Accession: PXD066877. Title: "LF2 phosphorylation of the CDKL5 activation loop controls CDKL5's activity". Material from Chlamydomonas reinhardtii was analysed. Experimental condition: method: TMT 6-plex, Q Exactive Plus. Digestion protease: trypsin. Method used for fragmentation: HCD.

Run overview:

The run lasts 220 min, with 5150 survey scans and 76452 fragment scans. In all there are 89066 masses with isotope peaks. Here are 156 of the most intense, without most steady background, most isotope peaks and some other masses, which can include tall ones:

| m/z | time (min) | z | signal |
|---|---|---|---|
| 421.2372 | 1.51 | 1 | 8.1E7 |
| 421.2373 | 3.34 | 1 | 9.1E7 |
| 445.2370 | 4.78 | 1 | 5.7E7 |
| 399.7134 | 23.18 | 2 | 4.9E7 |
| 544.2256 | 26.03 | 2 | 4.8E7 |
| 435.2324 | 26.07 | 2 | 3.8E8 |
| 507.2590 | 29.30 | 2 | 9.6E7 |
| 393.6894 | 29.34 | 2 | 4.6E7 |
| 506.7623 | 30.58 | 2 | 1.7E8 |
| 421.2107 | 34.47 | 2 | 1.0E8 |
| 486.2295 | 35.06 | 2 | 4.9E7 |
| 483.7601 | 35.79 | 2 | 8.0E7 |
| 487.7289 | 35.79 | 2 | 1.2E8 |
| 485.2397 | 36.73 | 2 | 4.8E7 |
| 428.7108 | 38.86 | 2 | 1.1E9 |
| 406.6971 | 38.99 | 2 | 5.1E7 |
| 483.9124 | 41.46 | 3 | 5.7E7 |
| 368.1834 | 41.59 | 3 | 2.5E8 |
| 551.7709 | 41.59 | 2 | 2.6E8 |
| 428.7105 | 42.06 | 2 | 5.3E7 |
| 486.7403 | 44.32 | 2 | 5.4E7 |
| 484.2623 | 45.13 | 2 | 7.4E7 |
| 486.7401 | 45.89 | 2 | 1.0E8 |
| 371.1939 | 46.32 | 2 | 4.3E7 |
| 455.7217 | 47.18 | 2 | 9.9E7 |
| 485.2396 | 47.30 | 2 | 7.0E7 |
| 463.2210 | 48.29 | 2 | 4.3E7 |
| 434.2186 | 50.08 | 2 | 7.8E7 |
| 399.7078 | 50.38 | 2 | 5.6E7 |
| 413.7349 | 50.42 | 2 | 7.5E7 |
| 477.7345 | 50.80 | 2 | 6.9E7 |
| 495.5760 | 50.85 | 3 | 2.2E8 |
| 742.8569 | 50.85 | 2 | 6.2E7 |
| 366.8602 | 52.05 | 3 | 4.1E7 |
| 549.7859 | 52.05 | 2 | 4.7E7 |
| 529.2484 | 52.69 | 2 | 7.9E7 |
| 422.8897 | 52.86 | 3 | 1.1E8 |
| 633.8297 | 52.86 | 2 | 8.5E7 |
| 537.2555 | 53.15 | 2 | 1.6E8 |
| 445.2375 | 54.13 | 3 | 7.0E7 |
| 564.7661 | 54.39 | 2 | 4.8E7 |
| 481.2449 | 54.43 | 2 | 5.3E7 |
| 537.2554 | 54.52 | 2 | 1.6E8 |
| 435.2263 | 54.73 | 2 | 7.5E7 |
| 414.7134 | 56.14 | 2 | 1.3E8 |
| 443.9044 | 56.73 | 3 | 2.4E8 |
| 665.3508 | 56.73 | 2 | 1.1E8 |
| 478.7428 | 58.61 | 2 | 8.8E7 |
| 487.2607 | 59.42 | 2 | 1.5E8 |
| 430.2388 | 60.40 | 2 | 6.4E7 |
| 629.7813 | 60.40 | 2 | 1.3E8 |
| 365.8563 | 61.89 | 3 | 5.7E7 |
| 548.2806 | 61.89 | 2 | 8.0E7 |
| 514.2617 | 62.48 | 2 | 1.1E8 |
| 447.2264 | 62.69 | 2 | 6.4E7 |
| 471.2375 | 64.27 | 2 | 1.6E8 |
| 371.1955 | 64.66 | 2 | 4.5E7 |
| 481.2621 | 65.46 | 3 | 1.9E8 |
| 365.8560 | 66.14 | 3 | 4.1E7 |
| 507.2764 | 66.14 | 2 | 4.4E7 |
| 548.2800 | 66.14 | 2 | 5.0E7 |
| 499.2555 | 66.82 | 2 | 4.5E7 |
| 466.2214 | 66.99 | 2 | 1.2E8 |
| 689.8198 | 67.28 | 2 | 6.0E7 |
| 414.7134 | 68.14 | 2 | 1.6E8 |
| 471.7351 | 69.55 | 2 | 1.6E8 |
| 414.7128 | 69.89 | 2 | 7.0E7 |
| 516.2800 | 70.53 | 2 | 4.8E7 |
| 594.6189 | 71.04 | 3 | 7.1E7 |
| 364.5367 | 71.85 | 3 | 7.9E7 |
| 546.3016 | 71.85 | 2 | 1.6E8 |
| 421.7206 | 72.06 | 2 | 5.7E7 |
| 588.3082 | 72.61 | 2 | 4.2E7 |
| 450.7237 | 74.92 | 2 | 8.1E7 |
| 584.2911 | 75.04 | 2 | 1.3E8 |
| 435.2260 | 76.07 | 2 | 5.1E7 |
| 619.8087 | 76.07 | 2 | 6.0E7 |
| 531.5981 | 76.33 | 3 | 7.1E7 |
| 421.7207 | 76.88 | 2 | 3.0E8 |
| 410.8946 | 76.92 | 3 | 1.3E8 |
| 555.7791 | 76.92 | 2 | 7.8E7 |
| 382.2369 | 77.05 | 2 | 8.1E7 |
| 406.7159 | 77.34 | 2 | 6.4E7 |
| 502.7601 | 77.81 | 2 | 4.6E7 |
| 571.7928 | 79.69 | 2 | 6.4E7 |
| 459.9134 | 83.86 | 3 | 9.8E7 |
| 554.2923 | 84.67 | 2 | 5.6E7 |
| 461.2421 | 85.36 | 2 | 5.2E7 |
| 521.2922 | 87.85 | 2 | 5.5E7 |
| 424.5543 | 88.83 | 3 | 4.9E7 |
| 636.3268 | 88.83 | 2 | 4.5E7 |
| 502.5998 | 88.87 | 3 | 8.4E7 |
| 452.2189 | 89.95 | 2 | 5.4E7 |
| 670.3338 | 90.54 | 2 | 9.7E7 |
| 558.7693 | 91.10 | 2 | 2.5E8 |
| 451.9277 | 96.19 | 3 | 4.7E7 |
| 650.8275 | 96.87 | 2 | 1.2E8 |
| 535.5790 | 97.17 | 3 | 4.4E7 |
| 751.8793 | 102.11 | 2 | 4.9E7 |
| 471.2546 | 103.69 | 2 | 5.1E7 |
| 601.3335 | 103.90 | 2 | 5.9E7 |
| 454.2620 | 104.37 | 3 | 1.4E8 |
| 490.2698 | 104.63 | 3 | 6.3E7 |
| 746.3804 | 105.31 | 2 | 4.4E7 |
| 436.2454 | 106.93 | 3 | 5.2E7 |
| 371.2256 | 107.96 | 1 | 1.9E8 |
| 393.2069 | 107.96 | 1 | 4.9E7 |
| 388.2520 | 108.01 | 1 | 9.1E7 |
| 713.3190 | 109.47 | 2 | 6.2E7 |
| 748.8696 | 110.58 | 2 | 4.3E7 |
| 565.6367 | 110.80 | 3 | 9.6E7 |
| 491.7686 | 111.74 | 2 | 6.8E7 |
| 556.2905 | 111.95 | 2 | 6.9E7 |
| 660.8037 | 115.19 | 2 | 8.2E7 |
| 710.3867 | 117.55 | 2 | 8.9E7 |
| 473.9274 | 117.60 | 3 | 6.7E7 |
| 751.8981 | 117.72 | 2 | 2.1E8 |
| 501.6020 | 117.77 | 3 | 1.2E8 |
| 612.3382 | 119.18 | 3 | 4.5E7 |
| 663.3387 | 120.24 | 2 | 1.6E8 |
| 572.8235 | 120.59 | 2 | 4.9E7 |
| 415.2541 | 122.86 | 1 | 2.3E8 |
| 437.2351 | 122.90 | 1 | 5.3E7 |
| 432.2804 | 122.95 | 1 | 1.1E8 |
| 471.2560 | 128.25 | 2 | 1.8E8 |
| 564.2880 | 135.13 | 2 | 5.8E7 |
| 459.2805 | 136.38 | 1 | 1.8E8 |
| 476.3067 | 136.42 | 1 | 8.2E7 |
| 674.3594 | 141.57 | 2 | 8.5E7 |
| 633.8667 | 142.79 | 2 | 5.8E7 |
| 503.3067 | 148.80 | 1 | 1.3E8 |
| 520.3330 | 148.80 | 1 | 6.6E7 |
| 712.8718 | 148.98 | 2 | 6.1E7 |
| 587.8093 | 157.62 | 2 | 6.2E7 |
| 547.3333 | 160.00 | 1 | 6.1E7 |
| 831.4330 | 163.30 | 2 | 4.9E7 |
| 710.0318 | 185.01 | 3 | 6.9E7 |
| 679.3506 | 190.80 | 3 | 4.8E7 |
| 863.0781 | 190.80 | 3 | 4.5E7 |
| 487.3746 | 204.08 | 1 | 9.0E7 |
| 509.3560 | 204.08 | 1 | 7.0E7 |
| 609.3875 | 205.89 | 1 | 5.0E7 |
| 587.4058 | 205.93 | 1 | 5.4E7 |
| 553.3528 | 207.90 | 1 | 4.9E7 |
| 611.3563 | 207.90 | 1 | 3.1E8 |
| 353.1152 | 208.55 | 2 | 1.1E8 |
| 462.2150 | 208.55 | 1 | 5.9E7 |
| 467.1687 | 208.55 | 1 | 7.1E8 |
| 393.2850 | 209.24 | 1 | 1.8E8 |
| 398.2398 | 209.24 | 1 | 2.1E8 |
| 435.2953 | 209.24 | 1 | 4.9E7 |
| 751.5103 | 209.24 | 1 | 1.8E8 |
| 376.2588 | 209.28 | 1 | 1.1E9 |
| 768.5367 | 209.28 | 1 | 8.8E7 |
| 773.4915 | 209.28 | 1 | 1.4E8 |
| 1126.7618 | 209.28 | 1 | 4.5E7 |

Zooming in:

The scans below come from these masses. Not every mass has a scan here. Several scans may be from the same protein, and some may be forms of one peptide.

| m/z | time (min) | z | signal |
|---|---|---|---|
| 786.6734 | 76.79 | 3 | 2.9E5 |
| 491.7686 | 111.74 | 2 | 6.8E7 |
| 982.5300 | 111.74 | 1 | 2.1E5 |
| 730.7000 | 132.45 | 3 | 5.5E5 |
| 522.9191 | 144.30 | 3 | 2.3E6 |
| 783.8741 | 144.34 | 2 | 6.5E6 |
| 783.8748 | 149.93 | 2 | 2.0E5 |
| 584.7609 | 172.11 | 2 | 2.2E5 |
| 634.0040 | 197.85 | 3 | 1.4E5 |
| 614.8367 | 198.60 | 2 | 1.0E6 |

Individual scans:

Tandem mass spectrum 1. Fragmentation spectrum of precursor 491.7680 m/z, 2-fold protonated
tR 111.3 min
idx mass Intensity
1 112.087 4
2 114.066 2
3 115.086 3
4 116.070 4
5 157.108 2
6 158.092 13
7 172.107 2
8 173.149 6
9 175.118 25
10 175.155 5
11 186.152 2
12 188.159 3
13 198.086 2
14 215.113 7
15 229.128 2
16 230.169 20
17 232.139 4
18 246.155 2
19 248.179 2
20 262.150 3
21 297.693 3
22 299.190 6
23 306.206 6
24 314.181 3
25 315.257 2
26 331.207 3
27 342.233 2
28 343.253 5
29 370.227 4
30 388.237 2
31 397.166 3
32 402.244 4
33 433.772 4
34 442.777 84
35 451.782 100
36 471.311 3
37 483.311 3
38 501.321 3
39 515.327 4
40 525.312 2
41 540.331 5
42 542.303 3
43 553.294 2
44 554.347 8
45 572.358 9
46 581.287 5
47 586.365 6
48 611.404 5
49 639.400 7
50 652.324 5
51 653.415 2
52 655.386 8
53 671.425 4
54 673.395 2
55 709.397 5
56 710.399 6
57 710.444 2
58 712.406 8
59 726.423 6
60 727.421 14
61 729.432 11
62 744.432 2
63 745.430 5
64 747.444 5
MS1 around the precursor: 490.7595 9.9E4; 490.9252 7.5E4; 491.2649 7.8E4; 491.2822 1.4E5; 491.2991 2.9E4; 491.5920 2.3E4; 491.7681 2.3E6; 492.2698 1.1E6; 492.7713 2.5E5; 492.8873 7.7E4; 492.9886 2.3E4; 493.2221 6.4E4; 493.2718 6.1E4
Identified fragments: y1 175.118; y2 232.139; y3 331.207; y4 402.244; y5 515.327; y6 586.365; b1 397.166; b3 581.287; b4 652.324; y1-H2O 157.108; y1-NH3 158.092; y2-NH3 215.113; y3-NH3 314.181; b2-H3PO4 370.227; b3-H3PO4 483.311; b4-H3PO4 554.347; b5-H3PO4 653.415; a3 553.294; prec-H3PO4^2 442.777; imm(R-NH3) 112.087; cleaved tag 230.169
Likeliest peptide: [TMT6plex]-S[Phospho]ALAVGR [firm]

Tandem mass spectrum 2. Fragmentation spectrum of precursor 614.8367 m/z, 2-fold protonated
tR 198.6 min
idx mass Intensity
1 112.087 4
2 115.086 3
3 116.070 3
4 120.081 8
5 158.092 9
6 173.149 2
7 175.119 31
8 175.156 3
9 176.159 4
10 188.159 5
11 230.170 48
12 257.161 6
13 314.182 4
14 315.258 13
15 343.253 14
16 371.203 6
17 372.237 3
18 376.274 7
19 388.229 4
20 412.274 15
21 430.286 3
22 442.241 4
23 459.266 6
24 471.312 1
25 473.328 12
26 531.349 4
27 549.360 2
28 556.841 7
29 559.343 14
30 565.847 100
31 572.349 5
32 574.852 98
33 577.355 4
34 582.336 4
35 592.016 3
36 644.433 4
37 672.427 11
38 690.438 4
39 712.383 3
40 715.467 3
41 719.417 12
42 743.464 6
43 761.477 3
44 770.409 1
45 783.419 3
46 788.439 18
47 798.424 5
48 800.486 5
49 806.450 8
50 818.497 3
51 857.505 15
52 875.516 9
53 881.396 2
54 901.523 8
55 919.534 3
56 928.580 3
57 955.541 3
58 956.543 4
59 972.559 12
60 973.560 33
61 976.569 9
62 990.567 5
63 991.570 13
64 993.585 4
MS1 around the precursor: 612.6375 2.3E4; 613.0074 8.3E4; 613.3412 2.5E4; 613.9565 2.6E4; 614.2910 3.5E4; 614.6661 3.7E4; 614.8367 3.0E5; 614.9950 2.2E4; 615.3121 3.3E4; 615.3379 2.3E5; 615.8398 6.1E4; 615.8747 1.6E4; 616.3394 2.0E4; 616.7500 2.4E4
Identified fragments: y1 175.119; y4 388.229; y5 459.266; y6 572.349; y7 719.417; b1 343.253; b4 770.409; y1-NH3 158.092; y2-NH3 257.161; y3-NH3 314.182; y4-NH3 371.203; y5-NH3 442.241; y8-H3PO4 788.439; b2-H3PO4 412.274; b3-H3PO4 559.343; b4-H3PO4 672.427; b5-H3PO4 743.464; b6-H3PO4 800.486; b7-H3PO4 857.505; a1 315.258; prec-H3PO4^2 565.847; imm(R-NH3) 112.087; imm(F) 120.081; cleaved tag 230.170
Likeliest peptide: [TMT6plex]-LS[Phospho]FLAGGVR [firm]

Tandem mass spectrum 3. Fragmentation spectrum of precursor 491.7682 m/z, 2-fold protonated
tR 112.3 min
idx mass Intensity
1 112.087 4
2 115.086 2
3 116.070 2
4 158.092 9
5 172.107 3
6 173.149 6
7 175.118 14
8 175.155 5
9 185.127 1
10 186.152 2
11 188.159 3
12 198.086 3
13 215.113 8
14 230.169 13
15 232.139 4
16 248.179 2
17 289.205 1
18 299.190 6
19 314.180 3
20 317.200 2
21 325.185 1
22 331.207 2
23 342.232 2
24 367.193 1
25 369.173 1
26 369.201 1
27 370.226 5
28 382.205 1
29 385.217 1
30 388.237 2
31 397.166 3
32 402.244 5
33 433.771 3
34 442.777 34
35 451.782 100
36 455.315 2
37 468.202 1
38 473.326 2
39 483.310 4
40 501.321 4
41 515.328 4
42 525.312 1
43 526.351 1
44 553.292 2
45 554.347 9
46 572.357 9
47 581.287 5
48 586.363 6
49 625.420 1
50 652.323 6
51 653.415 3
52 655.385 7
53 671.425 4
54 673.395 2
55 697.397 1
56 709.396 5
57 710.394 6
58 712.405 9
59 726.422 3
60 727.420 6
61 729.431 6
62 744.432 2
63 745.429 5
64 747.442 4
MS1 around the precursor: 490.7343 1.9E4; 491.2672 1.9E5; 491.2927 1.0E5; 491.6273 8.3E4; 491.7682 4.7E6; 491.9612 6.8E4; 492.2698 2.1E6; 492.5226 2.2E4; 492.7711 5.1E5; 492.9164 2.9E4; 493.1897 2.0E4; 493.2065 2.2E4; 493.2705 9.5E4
Same precursor as scan 1. The peaks in common include scan 1's b3, b4, y1, y2, y3, y4, y5 and y6.
Identified fragments: y1 175.118; y2 232.139; y3 331.207; y4 402.244; y5 515.328; y6 586.363; b1 397.166; b2 468.202; b3 581.287; b4 652.323; y1-NH3 158.092; y2-NH3 215.113; y3-NH3 314.180; y4-NH3 385.217; b2-H3PO4 370.226; b3-H3PO4 483.310; b4-H3PO4 554.347; b5-H3PO4 653.415; a1 369.173; a3 553.292; prec-H3PO4^2 442.777; imm(R-NH3) 112.087; cleaved tag 230.169
Likeliest peptide: [TMT6plex]-S[Phospho]ALAVGR [firm]

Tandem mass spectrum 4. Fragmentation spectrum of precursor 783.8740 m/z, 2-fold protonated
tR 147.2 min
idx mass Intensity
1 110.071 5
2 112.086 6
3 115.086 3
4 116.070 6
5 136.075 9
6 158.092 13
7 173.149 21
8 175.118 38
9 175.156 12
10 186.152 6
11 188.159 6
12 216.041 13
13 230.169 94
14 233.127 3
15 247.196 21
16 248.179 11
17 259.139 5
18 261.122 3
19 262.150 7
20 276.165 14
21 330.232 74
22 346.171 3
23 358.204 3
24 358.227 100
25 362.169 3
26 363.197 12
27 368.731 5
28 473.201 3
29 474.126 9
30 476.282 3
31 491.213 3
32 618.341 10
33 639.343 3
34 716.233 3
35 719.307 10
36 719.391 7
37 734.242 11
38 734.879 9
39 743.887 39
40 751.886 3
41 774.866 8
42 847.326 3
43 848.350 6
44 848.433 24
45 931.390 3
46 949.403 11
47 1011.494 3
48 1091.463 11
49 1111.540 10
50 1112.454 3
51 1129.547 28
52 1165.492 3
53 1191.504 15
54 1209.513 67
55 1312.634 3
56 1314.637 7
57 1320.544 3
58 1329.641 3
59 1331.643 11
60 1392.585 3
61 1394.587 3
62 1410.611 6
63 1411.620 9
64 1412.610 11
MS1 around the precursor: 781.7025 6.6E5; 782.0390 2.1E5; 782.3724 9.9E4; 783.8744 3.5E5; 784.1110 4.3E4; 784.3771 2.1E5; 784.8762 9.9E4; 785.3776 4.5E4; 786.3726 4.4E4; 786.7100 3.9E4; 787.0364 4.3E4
Identified fragments: y1 175.118; y2 276.165; y3 363.197; y4 476.282; y5 719.307; y6 848.350; y7 949.403; y8 1112.454; y9 1209.513; b1 358.227; b3 618.341; b4 719.391; b5 848.433; b6 1091.463; y1-NH3 158.092; y2-NH3 259.139; y3-NH3 346.171; y7-H2O 931.390; y9-H2O 1191.504; a1 330.232; prec-H3PO4^2 734.879; prec-H2O^2 774.866; int PY-CO 233.127; int PY 261.122; int PYT 362.169; int TEY[Phospho] 474.126; int PYTE 491.213; int PYTEY[Phospho] 734.242; int PYTEY[Phospho]I 847.326; imm(R-NH3) 112.086; imm(Y) 136.075; imm(Y(ph)) 216.041; cleaved tag 230.169
Likeliest peptide: [TMT6plex]-QPYTEY[Phospho]ISTR [firm]

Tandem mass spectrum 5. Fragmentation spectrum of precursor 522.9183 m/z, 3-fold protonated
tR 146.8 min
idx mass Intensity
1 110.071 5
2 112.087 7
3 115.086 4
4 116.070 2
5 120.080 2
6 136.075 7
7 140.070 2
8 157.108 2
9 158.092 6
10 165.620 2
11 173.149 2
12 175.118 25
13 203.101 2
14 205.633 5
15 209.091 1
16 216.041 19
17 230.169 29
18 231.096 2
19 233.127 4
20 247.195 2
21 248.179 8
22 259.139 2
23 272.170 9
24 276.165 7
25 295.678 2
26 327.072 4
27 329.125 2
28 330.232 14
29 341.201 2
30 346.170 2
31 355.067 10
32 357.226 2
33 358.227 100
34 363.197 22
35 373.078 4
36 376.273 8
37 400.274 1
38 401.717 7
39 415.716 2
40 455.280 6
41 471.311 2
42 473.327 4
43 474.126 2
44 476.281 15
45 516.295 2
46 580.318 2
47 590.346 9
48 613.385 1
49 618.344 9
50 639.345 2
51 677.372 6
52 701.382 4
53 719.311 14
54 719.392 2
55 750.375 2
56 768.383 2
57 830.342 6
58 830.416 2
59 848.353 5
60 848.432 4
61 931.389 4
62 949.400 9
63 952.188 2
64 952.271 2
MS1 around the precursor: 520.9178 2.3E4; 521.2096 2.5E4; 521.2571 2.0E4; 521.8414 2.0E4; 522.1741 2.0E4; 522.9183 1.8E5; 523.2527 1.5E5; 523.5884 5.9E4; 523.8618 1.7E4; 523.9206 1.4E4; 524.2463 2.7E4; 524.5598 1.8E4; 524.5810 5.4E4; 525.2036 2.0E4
The same neutral mass as scan 4, in a different charge state and at about the same time. Shared peaks include scan 4's b5, y1, y2, y3, y4, y5, y6 and y7.
Identified fragments: y1 175.118; y2 276.165; y3 363.197; y4 476.281; y5 719.311; y6 848.353; y7 949.400; b1 358.227; b2 455.280; b3 618.344; b4 719.392; b5 848.432; y1-H2O 157.108; y1-NH3 158.092; y2-NH3 259.139; y3-NH3 346.170; y6-H2O 830.342; y7-H2O 931.389; b4-H2O 701.382; b5-H2O 830.416; a1 330.232; a3 590.346; int TE-CO 203.101; int TE 231.096; int EY[Phospho]-H2O 355.067; int EY[Phospho] 373.078; int TEY[Phospho] 474.126; imm(R-NH3) 112.087; imm(Y) 136.075; imm(Y(ph)) 216.041; cleaved tag 230.169
Likeliest peptide: [TMT6plex]-QPYTEY[Phospho]ISTR [firm]

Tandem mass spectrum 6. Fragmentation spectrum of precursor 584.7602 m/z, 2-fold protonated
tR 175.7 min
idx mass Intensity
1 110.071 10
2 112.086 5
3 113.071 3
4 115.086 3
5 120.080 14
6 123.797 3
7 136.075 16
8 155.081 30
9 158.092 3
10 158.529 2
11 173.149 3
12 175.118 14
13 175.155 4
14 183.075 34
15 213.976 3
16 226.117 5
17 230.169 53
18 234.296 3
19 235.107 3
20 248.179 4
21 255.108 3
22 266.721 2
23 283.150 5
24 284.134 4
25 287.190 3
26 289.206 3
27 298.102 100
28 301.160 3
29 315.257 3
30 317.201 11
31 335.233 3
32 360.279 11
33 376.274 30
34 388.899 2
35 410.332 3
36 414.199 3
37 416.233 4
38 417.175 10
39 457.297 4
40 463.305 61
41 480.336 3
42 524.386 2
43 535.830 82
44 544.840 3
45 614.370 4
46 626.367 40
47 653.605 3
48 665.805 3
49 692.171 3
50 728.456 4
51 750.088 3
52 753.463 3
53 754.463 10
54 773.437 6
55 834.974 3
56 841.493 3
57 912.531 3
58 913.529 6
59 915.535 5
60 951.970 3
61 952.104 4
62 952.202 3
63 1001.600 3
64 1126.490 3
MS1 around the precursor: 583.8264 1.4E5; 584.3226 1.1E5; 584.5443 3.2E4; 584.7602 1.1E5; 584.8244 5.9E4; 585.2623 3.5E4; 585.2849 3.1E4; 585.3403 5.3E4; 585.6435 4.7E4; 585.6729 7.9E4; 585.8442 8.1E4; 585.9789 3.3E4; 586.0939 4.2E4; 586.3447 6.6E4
Identified fragments: y1 376.274; y2 463.305; y3 626.367; y4 773.437; b2-H3PO4 183.075; b3-H3PO4 298.102; imm(F) 120.080; imm(Y) 136.075; cleaved tag 230.169
Likeliest peptide: [Acetyl]-S[Phospho]ADFYSK[TMT6plex] [firm]

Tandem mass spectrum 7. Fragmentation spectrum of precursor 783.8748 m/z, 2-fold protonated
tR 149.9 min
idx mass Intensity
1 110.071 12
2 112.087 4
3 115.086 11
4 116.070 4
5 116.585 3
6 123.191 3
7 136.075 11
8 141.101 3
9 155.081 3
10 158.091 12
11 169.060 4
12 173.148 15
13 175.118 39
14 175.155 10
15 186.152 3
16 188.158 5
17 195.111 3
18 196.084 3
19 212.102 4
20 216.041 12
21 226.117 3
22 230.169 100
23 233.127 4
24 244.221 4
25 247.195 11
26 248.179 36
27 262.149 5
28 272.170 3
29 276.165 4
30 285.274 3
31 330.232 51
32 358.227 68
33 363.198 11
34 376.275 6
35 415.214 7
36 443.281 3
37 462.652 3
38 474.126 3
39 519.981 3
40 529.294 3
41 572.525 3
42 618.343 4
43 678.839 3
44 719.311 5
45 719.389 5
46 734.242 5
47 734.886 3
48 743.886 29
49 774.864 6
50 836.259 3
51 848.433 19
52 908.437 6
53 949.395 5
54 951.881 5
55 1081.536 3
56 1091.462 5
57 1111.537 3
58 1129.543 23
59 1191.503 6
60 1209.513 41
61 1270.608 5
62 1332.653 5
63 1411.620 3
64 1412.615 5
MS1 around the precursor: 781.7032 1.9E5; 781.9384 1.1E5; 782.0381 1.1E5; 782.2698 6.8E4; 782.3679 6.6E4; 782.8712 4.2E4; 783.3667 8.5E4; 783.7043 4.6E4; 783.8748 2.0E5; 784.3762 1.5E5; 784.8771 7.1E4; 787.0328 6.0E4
The same precursor as scan 4, but 3 min later. Shared peaks include that scan's b5, b6, y1, y2, y3, y5, y7 and y9.
Identified fragments: y1 175.118; y2 276.165; y3 363.198; y5 719.311; y7 949.395; y9 1209.513; b1 358.227; b3 618.343; b4 719.389; b5 848.433; b6 1091.462; y1-NH3 158.091; y9-H2O 1191.503; a1 330.232; prec-H3PO4^2 734.886; prec-H2O^2 774.864; int TEY[Phospho] 474.126; int PYTEY[Phospho] 734.242; imm(R-NH3) 112.087; imm(Y) 136.075; imm(Y(ph)) 216.041; cleaved tag 230.169
Likeliest peptide: [TMT6plex]-QPYTEY[Phospho]ISTR [firm]

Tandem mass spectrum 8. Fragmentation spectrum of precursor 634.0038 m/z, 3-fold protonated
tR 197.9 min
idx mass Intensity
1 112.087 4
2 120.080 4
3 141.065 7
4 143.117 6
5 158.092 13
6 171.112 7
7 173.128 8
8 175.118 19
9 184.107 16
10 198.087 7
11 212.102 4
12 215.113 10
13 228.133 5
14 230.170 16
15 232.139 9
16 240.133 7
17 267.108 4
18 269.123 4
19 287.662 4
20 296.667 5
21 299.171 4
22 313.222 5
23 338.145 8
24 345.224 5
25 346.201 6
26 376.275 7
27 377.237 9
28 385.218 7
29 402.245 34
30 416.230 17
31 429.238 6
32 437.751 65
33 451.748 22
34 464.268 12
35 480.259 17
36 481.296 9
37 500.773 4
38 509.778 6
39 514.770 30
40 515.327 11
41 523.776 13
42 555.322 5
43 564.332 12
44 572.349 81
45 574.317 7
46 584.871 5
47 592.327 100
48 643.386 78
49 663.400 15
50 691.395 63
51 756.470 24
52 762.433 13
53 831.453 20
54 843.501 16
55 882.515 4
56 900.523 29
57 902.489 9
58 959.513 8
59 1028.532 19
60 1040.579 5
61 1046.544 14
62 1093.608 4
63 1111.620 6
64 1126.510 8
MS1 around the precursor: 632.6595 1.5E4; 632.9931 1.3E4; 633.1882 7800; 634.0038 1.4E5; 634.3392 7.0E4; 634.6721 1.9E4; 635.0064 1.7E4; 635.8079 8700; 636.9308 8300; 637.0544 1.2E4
Identified fragments: y1 175.118; y2 232.139; y3 345.224; y4 402.245; y5 515.327; y6 572.349; y7 643.386; y8 756.470; y9 843.501; y10 900.523; b1 377.237; b2 464.268; b3 592.327; b4 691.395; b5 762.433; y1-NH3 158.092; y2-NH3 215.113; y4-NH3 385.218; y6-NH3 555.322; y10-H2O 882.515; y12-H3PO4 1040.579; y13-H3PO4 1111.620; b3-H2O 574.317; b6-H3PO4 831.453; b7-H3PO4 902.489; b8-H3PO4 959.513; b9-H3PO4 1046.544; b9-H2O 1126.510; a3 564.332; a4 663.400; int VA-CO 143.117; int VA 171.112; int QV 228.133; int QVA 299.171; imm(R-NH3) 112.087; imm(F) 120.080; cleaved tag 230.170
Likeliest peptide: [TMT6plex]-FSQVAS[Phospho]AGSLAGLGLGR [firm]

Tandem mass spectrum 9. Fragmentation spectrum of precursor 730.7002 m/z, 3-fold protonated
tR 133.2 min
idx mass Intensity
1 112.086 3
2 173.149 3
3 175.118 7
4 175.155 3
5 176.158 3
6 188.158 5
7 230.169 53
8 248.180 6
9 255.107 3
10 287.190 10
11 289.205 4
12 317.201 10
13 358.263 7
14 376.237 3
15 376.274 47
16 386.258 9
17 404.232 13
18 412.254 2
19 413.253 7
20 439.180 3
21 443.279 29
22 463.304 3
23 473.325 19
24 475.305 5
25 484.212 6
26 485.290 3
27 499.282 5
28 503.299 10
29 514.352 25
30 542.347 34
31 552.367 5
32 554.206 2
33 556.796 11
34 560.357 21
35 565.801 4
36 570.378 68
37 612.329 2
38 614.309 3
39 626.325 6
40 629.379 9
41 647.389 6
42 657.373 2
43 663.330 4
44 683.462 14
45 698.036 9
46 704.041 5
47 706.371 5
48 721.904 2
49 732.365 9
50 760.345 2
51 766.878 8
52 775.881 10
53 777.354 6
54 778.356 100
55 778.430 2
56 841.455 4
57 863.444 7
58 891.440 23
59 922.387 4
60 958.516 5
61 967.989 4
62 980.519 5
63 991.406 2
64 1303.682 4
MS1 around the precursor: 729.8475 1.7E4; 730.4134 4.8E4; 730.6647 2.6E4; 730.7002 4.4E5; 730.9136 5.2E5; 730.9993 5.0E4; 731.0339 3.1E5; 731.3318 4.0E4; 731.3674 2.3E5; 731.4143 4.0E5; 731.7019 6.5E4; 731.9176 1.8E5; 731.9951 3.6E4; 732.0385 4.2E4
Identified fragments: y1 376.274; y2 463.304; y3 560.357; b1 287.190; b2 386.258; b3 443.279; b4 542.347; b8 980.519; b10^2 626.325; b12^2 732.365; y4-H3PO4 629.379; y6-H3PO4 841.455; y7-H3PO4^2 499.282; y8-H3PO4^2 556.796; y9-H3PO4^2 614.309; y12-H3PO4^2 775.881; b13-H3PO4^2 766.878; a2 358.263; a4 514.352; prec-H3PO4^3 698.036; int PPED 439.180; int DDRP 484.212; int PPEDD 554.206; imm(R-NH3) 112.086; cleaved tag 230.169
Likeliest peptide: [TMT6plex]-GVGVPPEDDRPDS[Phospho]PSK[TMT6plex] [firm]
Looks chimeric with: [TMT6plex]-SSVC[Carbamidomethyl]DIPPK[TMT6plex] (2+), giving b2 404.232; y2 473.325; b3 503.299; y3 570.378; b4 663.330; y4 683.462; b5 778.356; b6 891.440; y6 958.516

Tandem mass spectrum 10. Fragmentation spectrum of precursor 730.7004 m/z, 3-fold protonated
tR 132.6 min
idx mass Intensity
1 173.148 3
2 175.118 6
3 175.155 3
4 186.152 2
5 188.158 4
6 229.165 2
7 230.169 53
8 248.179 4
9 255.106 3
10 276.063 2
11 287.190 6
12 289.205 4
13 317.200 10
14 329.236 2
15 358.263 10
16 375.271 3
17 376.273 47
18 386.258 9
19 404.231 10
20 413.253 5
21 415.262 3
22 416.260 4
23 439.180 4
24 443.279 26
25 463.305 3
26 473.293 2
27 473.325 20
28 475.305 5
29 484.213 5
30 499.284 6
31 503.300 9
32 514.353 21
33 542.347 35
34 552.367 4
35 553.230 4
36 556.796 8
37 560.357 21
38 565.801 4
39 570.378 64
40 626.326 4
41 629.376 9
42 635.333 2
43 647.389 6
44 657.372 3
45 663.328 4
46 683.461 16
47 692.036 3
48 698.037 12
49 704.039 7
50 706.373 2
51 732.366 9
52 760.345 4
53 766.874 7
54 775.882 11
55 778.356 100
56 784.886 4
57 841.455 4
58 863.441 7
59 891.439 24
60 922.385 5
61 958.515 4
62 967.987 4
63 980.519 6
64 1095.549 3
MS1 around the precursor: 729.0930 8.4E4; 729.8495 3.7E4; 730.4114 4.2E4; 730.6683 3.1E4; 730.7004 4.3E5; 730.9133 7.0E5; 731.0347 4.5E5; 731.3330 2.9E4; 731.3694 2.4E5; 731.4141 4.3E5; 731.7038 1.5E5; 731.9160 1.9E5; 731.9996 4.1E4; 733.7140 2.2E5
Same precursor as scan 9. The peaks in common include that scan's b3, b4, b8, b10^2, b12^2, y1, y2 and y3.
Identified fragments: y1 376.273; y2 463.305; y3 560.357; b1 287.190; b2 386.258; b3 443.279; b4 542.347; b8 980.519; b9 1095.549; b10^2 626.326; b12^2 732.366; y4-H3PO4 629.376; y6-H3PO4 841.455; y7-H3PO4^2 499.284; y8-H3PO4^2 556.796; y12-H3PO4^2 775.882; b13-H3PO4^2 766.874; a2 358.263; a4 514.353; prec-H3PO4^3 698.037; int PPED 439.180; int DDRP 484.213; cleaved tag 230.169
Likeliest peptide: [TMT6plex]-GVGVPPEDDRPDS[Phospho]PSK[TMT6plex] [firm]
Looks chimeric with: [TMT6plex]-SSVC[Carbamidomethyl]DIPPK[TMT6plex] (2+), giving b2 404.231; y2 473.325; b3 503.300; y3 570.378; b4 663.328; y4 683.461; b5 778.356; b6 891.439; y6 958.515

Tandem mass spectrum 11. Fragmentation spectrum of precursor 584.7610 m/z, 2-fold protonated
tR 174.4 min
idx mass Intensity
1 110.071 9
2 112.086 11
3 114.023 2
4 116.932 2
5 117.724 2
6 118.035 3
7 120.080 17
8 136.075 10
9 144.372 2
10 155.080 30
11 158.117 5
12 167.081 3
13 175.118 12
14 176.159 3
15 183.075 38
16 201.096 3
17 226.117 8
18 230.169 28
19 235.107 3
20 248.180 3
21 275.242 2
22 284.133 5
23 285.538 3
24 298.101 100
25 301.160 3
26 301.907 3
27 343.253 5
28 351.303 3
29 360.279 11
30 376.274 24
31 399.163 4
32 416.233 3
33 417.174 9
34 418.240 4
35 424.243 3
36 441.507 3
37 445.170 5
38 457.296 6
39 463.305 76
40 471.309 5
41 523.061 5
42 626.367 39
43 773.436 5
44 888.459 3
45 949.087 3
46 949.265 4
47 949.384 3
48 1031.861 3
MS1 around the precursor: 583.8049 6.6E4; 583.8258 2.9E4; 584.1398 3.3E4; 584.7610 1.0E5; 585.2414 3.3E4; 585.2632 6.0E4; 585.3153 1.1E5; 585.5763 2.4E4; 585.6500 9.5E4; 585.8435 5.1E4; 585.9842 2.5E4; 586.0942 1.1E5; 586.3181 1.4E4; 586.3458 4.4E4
Same precursor as scan 6. The peaks in common include that scan's y1, y2, y3 and y4.
Identified fragments: y1 376.274; y2 463.305; y3 626.367; y4 773.436; y5 888.459; b2-H3PO4 183.075; b3-H3PO4 298.101; b4-H3PO4 445.170; imm(F) 120.080; imm(Y) 136.075; cleaved tag 230.169
Likeliest peptide: [Acetyl]-S[Phospho]ADFYSK[TMT6plex] [firm]

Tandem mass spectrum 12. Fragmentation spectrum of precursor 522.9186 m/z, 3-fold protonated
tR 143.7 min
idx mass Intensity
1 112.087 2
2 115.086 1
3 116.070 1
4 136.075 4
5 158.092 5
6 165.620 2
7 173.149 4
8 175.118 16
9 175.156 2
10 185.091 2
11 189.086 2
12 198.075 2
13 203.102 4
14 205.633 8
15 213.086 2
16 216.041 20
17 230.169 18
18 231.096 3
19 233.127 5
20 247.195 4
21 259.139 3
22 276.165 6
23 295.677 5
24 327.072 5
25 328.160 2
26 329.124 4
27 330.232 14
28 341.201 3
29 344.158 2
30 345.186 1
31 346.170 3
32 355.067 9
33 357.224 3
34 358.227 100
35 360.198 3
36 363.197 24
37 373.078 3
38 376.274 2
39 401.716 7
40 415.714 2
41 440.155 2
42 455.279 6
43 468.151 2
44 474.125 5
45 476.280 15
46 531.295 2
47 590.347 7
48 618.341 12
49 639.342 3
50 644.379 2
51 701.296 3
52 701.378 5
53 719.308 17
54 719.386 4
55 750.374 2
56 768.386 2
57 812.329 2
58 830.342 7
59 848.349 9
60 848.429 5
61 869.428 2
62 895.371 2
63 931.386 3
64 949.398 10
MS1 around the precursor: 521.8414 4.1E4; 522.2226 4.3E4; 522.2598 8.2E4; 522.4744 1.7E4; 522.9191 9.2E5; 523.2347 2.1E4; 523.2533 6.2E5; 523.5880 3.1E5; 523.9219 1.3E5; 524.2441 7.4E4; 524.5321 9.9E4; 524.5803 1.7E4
Same neutral mass as scan 4, at another charge, but 4 min earlier. Shared peaks include scan 4's b5, y1, y2, y3, y4, y5, y6 and y7.
Identified fragments: y1 175.118; y2 276.165; y3 363.197; y4 476.280; y5 719.308; y6 848.349; y7 949.398; b1 358.227; b2 455.279; b3 618.341; b4 719.386; b5 848.429; y1-NH3 158.092; y2-NH3 259.139; y3-H2O 345.186; y3-NH3 346.170; y5-H2O 701.296; y6-H2O 830.342; y7-H2O 931.386; b4-H2O 701.378; a1 330.232; a3 590.347; int ST 189.086; int TE-CO 203.102; int TE-H2O 213.086; int TE 231.096; int EY[Phospho]-H2O 355.067; int EY[Phospho] 373.078; int TEY[Phospho] 474.125; imm(R-NH3) 112.087; imm(Y) 136.075; imm(Y(ph)) 216.041; cleaved tag 230.169
Likeliest peptide: [TMT6plex]-QPYTEY[Phospho]ISTR [firm]

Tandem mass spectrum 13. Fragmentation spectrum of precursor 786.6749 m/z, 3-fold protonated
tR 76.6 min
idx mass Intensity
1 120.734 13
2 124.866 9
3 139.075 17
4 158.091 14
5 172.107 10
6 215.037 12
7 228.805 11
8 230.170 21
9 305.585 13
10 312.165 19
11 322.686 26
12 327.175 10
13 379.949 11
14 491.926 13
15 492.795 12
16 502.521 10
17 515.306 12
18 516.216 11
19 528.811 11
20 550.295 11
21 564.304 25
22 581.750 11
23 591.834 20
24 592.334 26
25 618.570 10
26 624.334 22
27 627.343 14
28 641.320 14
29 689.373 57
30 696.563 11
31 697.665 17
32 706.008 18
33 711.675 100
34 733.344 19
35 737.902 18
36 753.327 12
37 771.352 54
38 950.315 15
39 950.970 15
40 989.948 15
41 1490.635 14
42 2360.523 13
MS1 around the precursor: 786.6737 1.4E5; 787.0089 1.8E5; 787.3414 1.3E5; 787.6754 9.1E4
Identified fragments: none
Likeliest peptide: no peptide assigned

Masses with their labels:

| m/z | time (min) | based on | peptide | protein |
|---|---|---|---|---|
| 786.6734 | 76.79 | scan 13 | unknown | - |
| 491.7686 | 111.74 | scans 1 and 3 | [TMT6plex]-S[Phospho]ALAVGR | CFAP46 |
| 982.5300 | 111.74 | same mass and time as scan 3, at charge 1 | [TMT6plex]-S[Phospho]ALAVGR | CFAP46 |
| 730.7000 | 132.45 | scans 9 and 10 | [TMT6plex]-GVGVPPEDDRPDS[Phospho]PSK[TMT6plex] | CFAP46 |
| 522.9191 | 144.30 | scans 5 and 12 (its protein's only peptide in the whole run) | [TMT6plex]-QPYTEY[Phospho]ISTR | LF4 (rests on one peptide) |
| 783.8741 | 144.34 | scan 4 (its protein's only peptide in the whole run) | [TMT6plex]-QPYTEY[Phospho]ISTR | LF4 (rests on one peptide) |
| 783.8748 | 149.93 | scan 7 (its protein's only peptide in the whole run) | [TMT6plex]-QPYTEY[Phospho]ISTR | LF4 (rests on one peptide) |
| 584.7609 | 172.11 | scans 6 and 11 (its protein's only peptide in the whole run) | [Acetyl]-S[Phospho]ADFYSK[TMT6plex] | H(+)-transporting two-sector ATPase (A8I164) (rests on one peptide) |
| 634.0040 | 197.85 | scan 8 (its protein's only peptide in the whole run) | [TMT6plex]-FSQVAS[Phospho]AGSLAGLGLGR | Pyruvate kinase (A0A2K3DPM5) (rests on one peptide) |
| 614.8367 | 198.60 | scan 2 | [TMT6plex]-LS[Phospho]FLAGGVR | CFAP46 |

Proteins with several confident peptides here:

- Scans 1, 2, 3, 9 and 10: 3 peptides of Cilia- and flagella-associated protein 46 (CFAP46, A8ICS9). These scans cover residues 1588-1603 and 2349-2364 of its 2784 residues.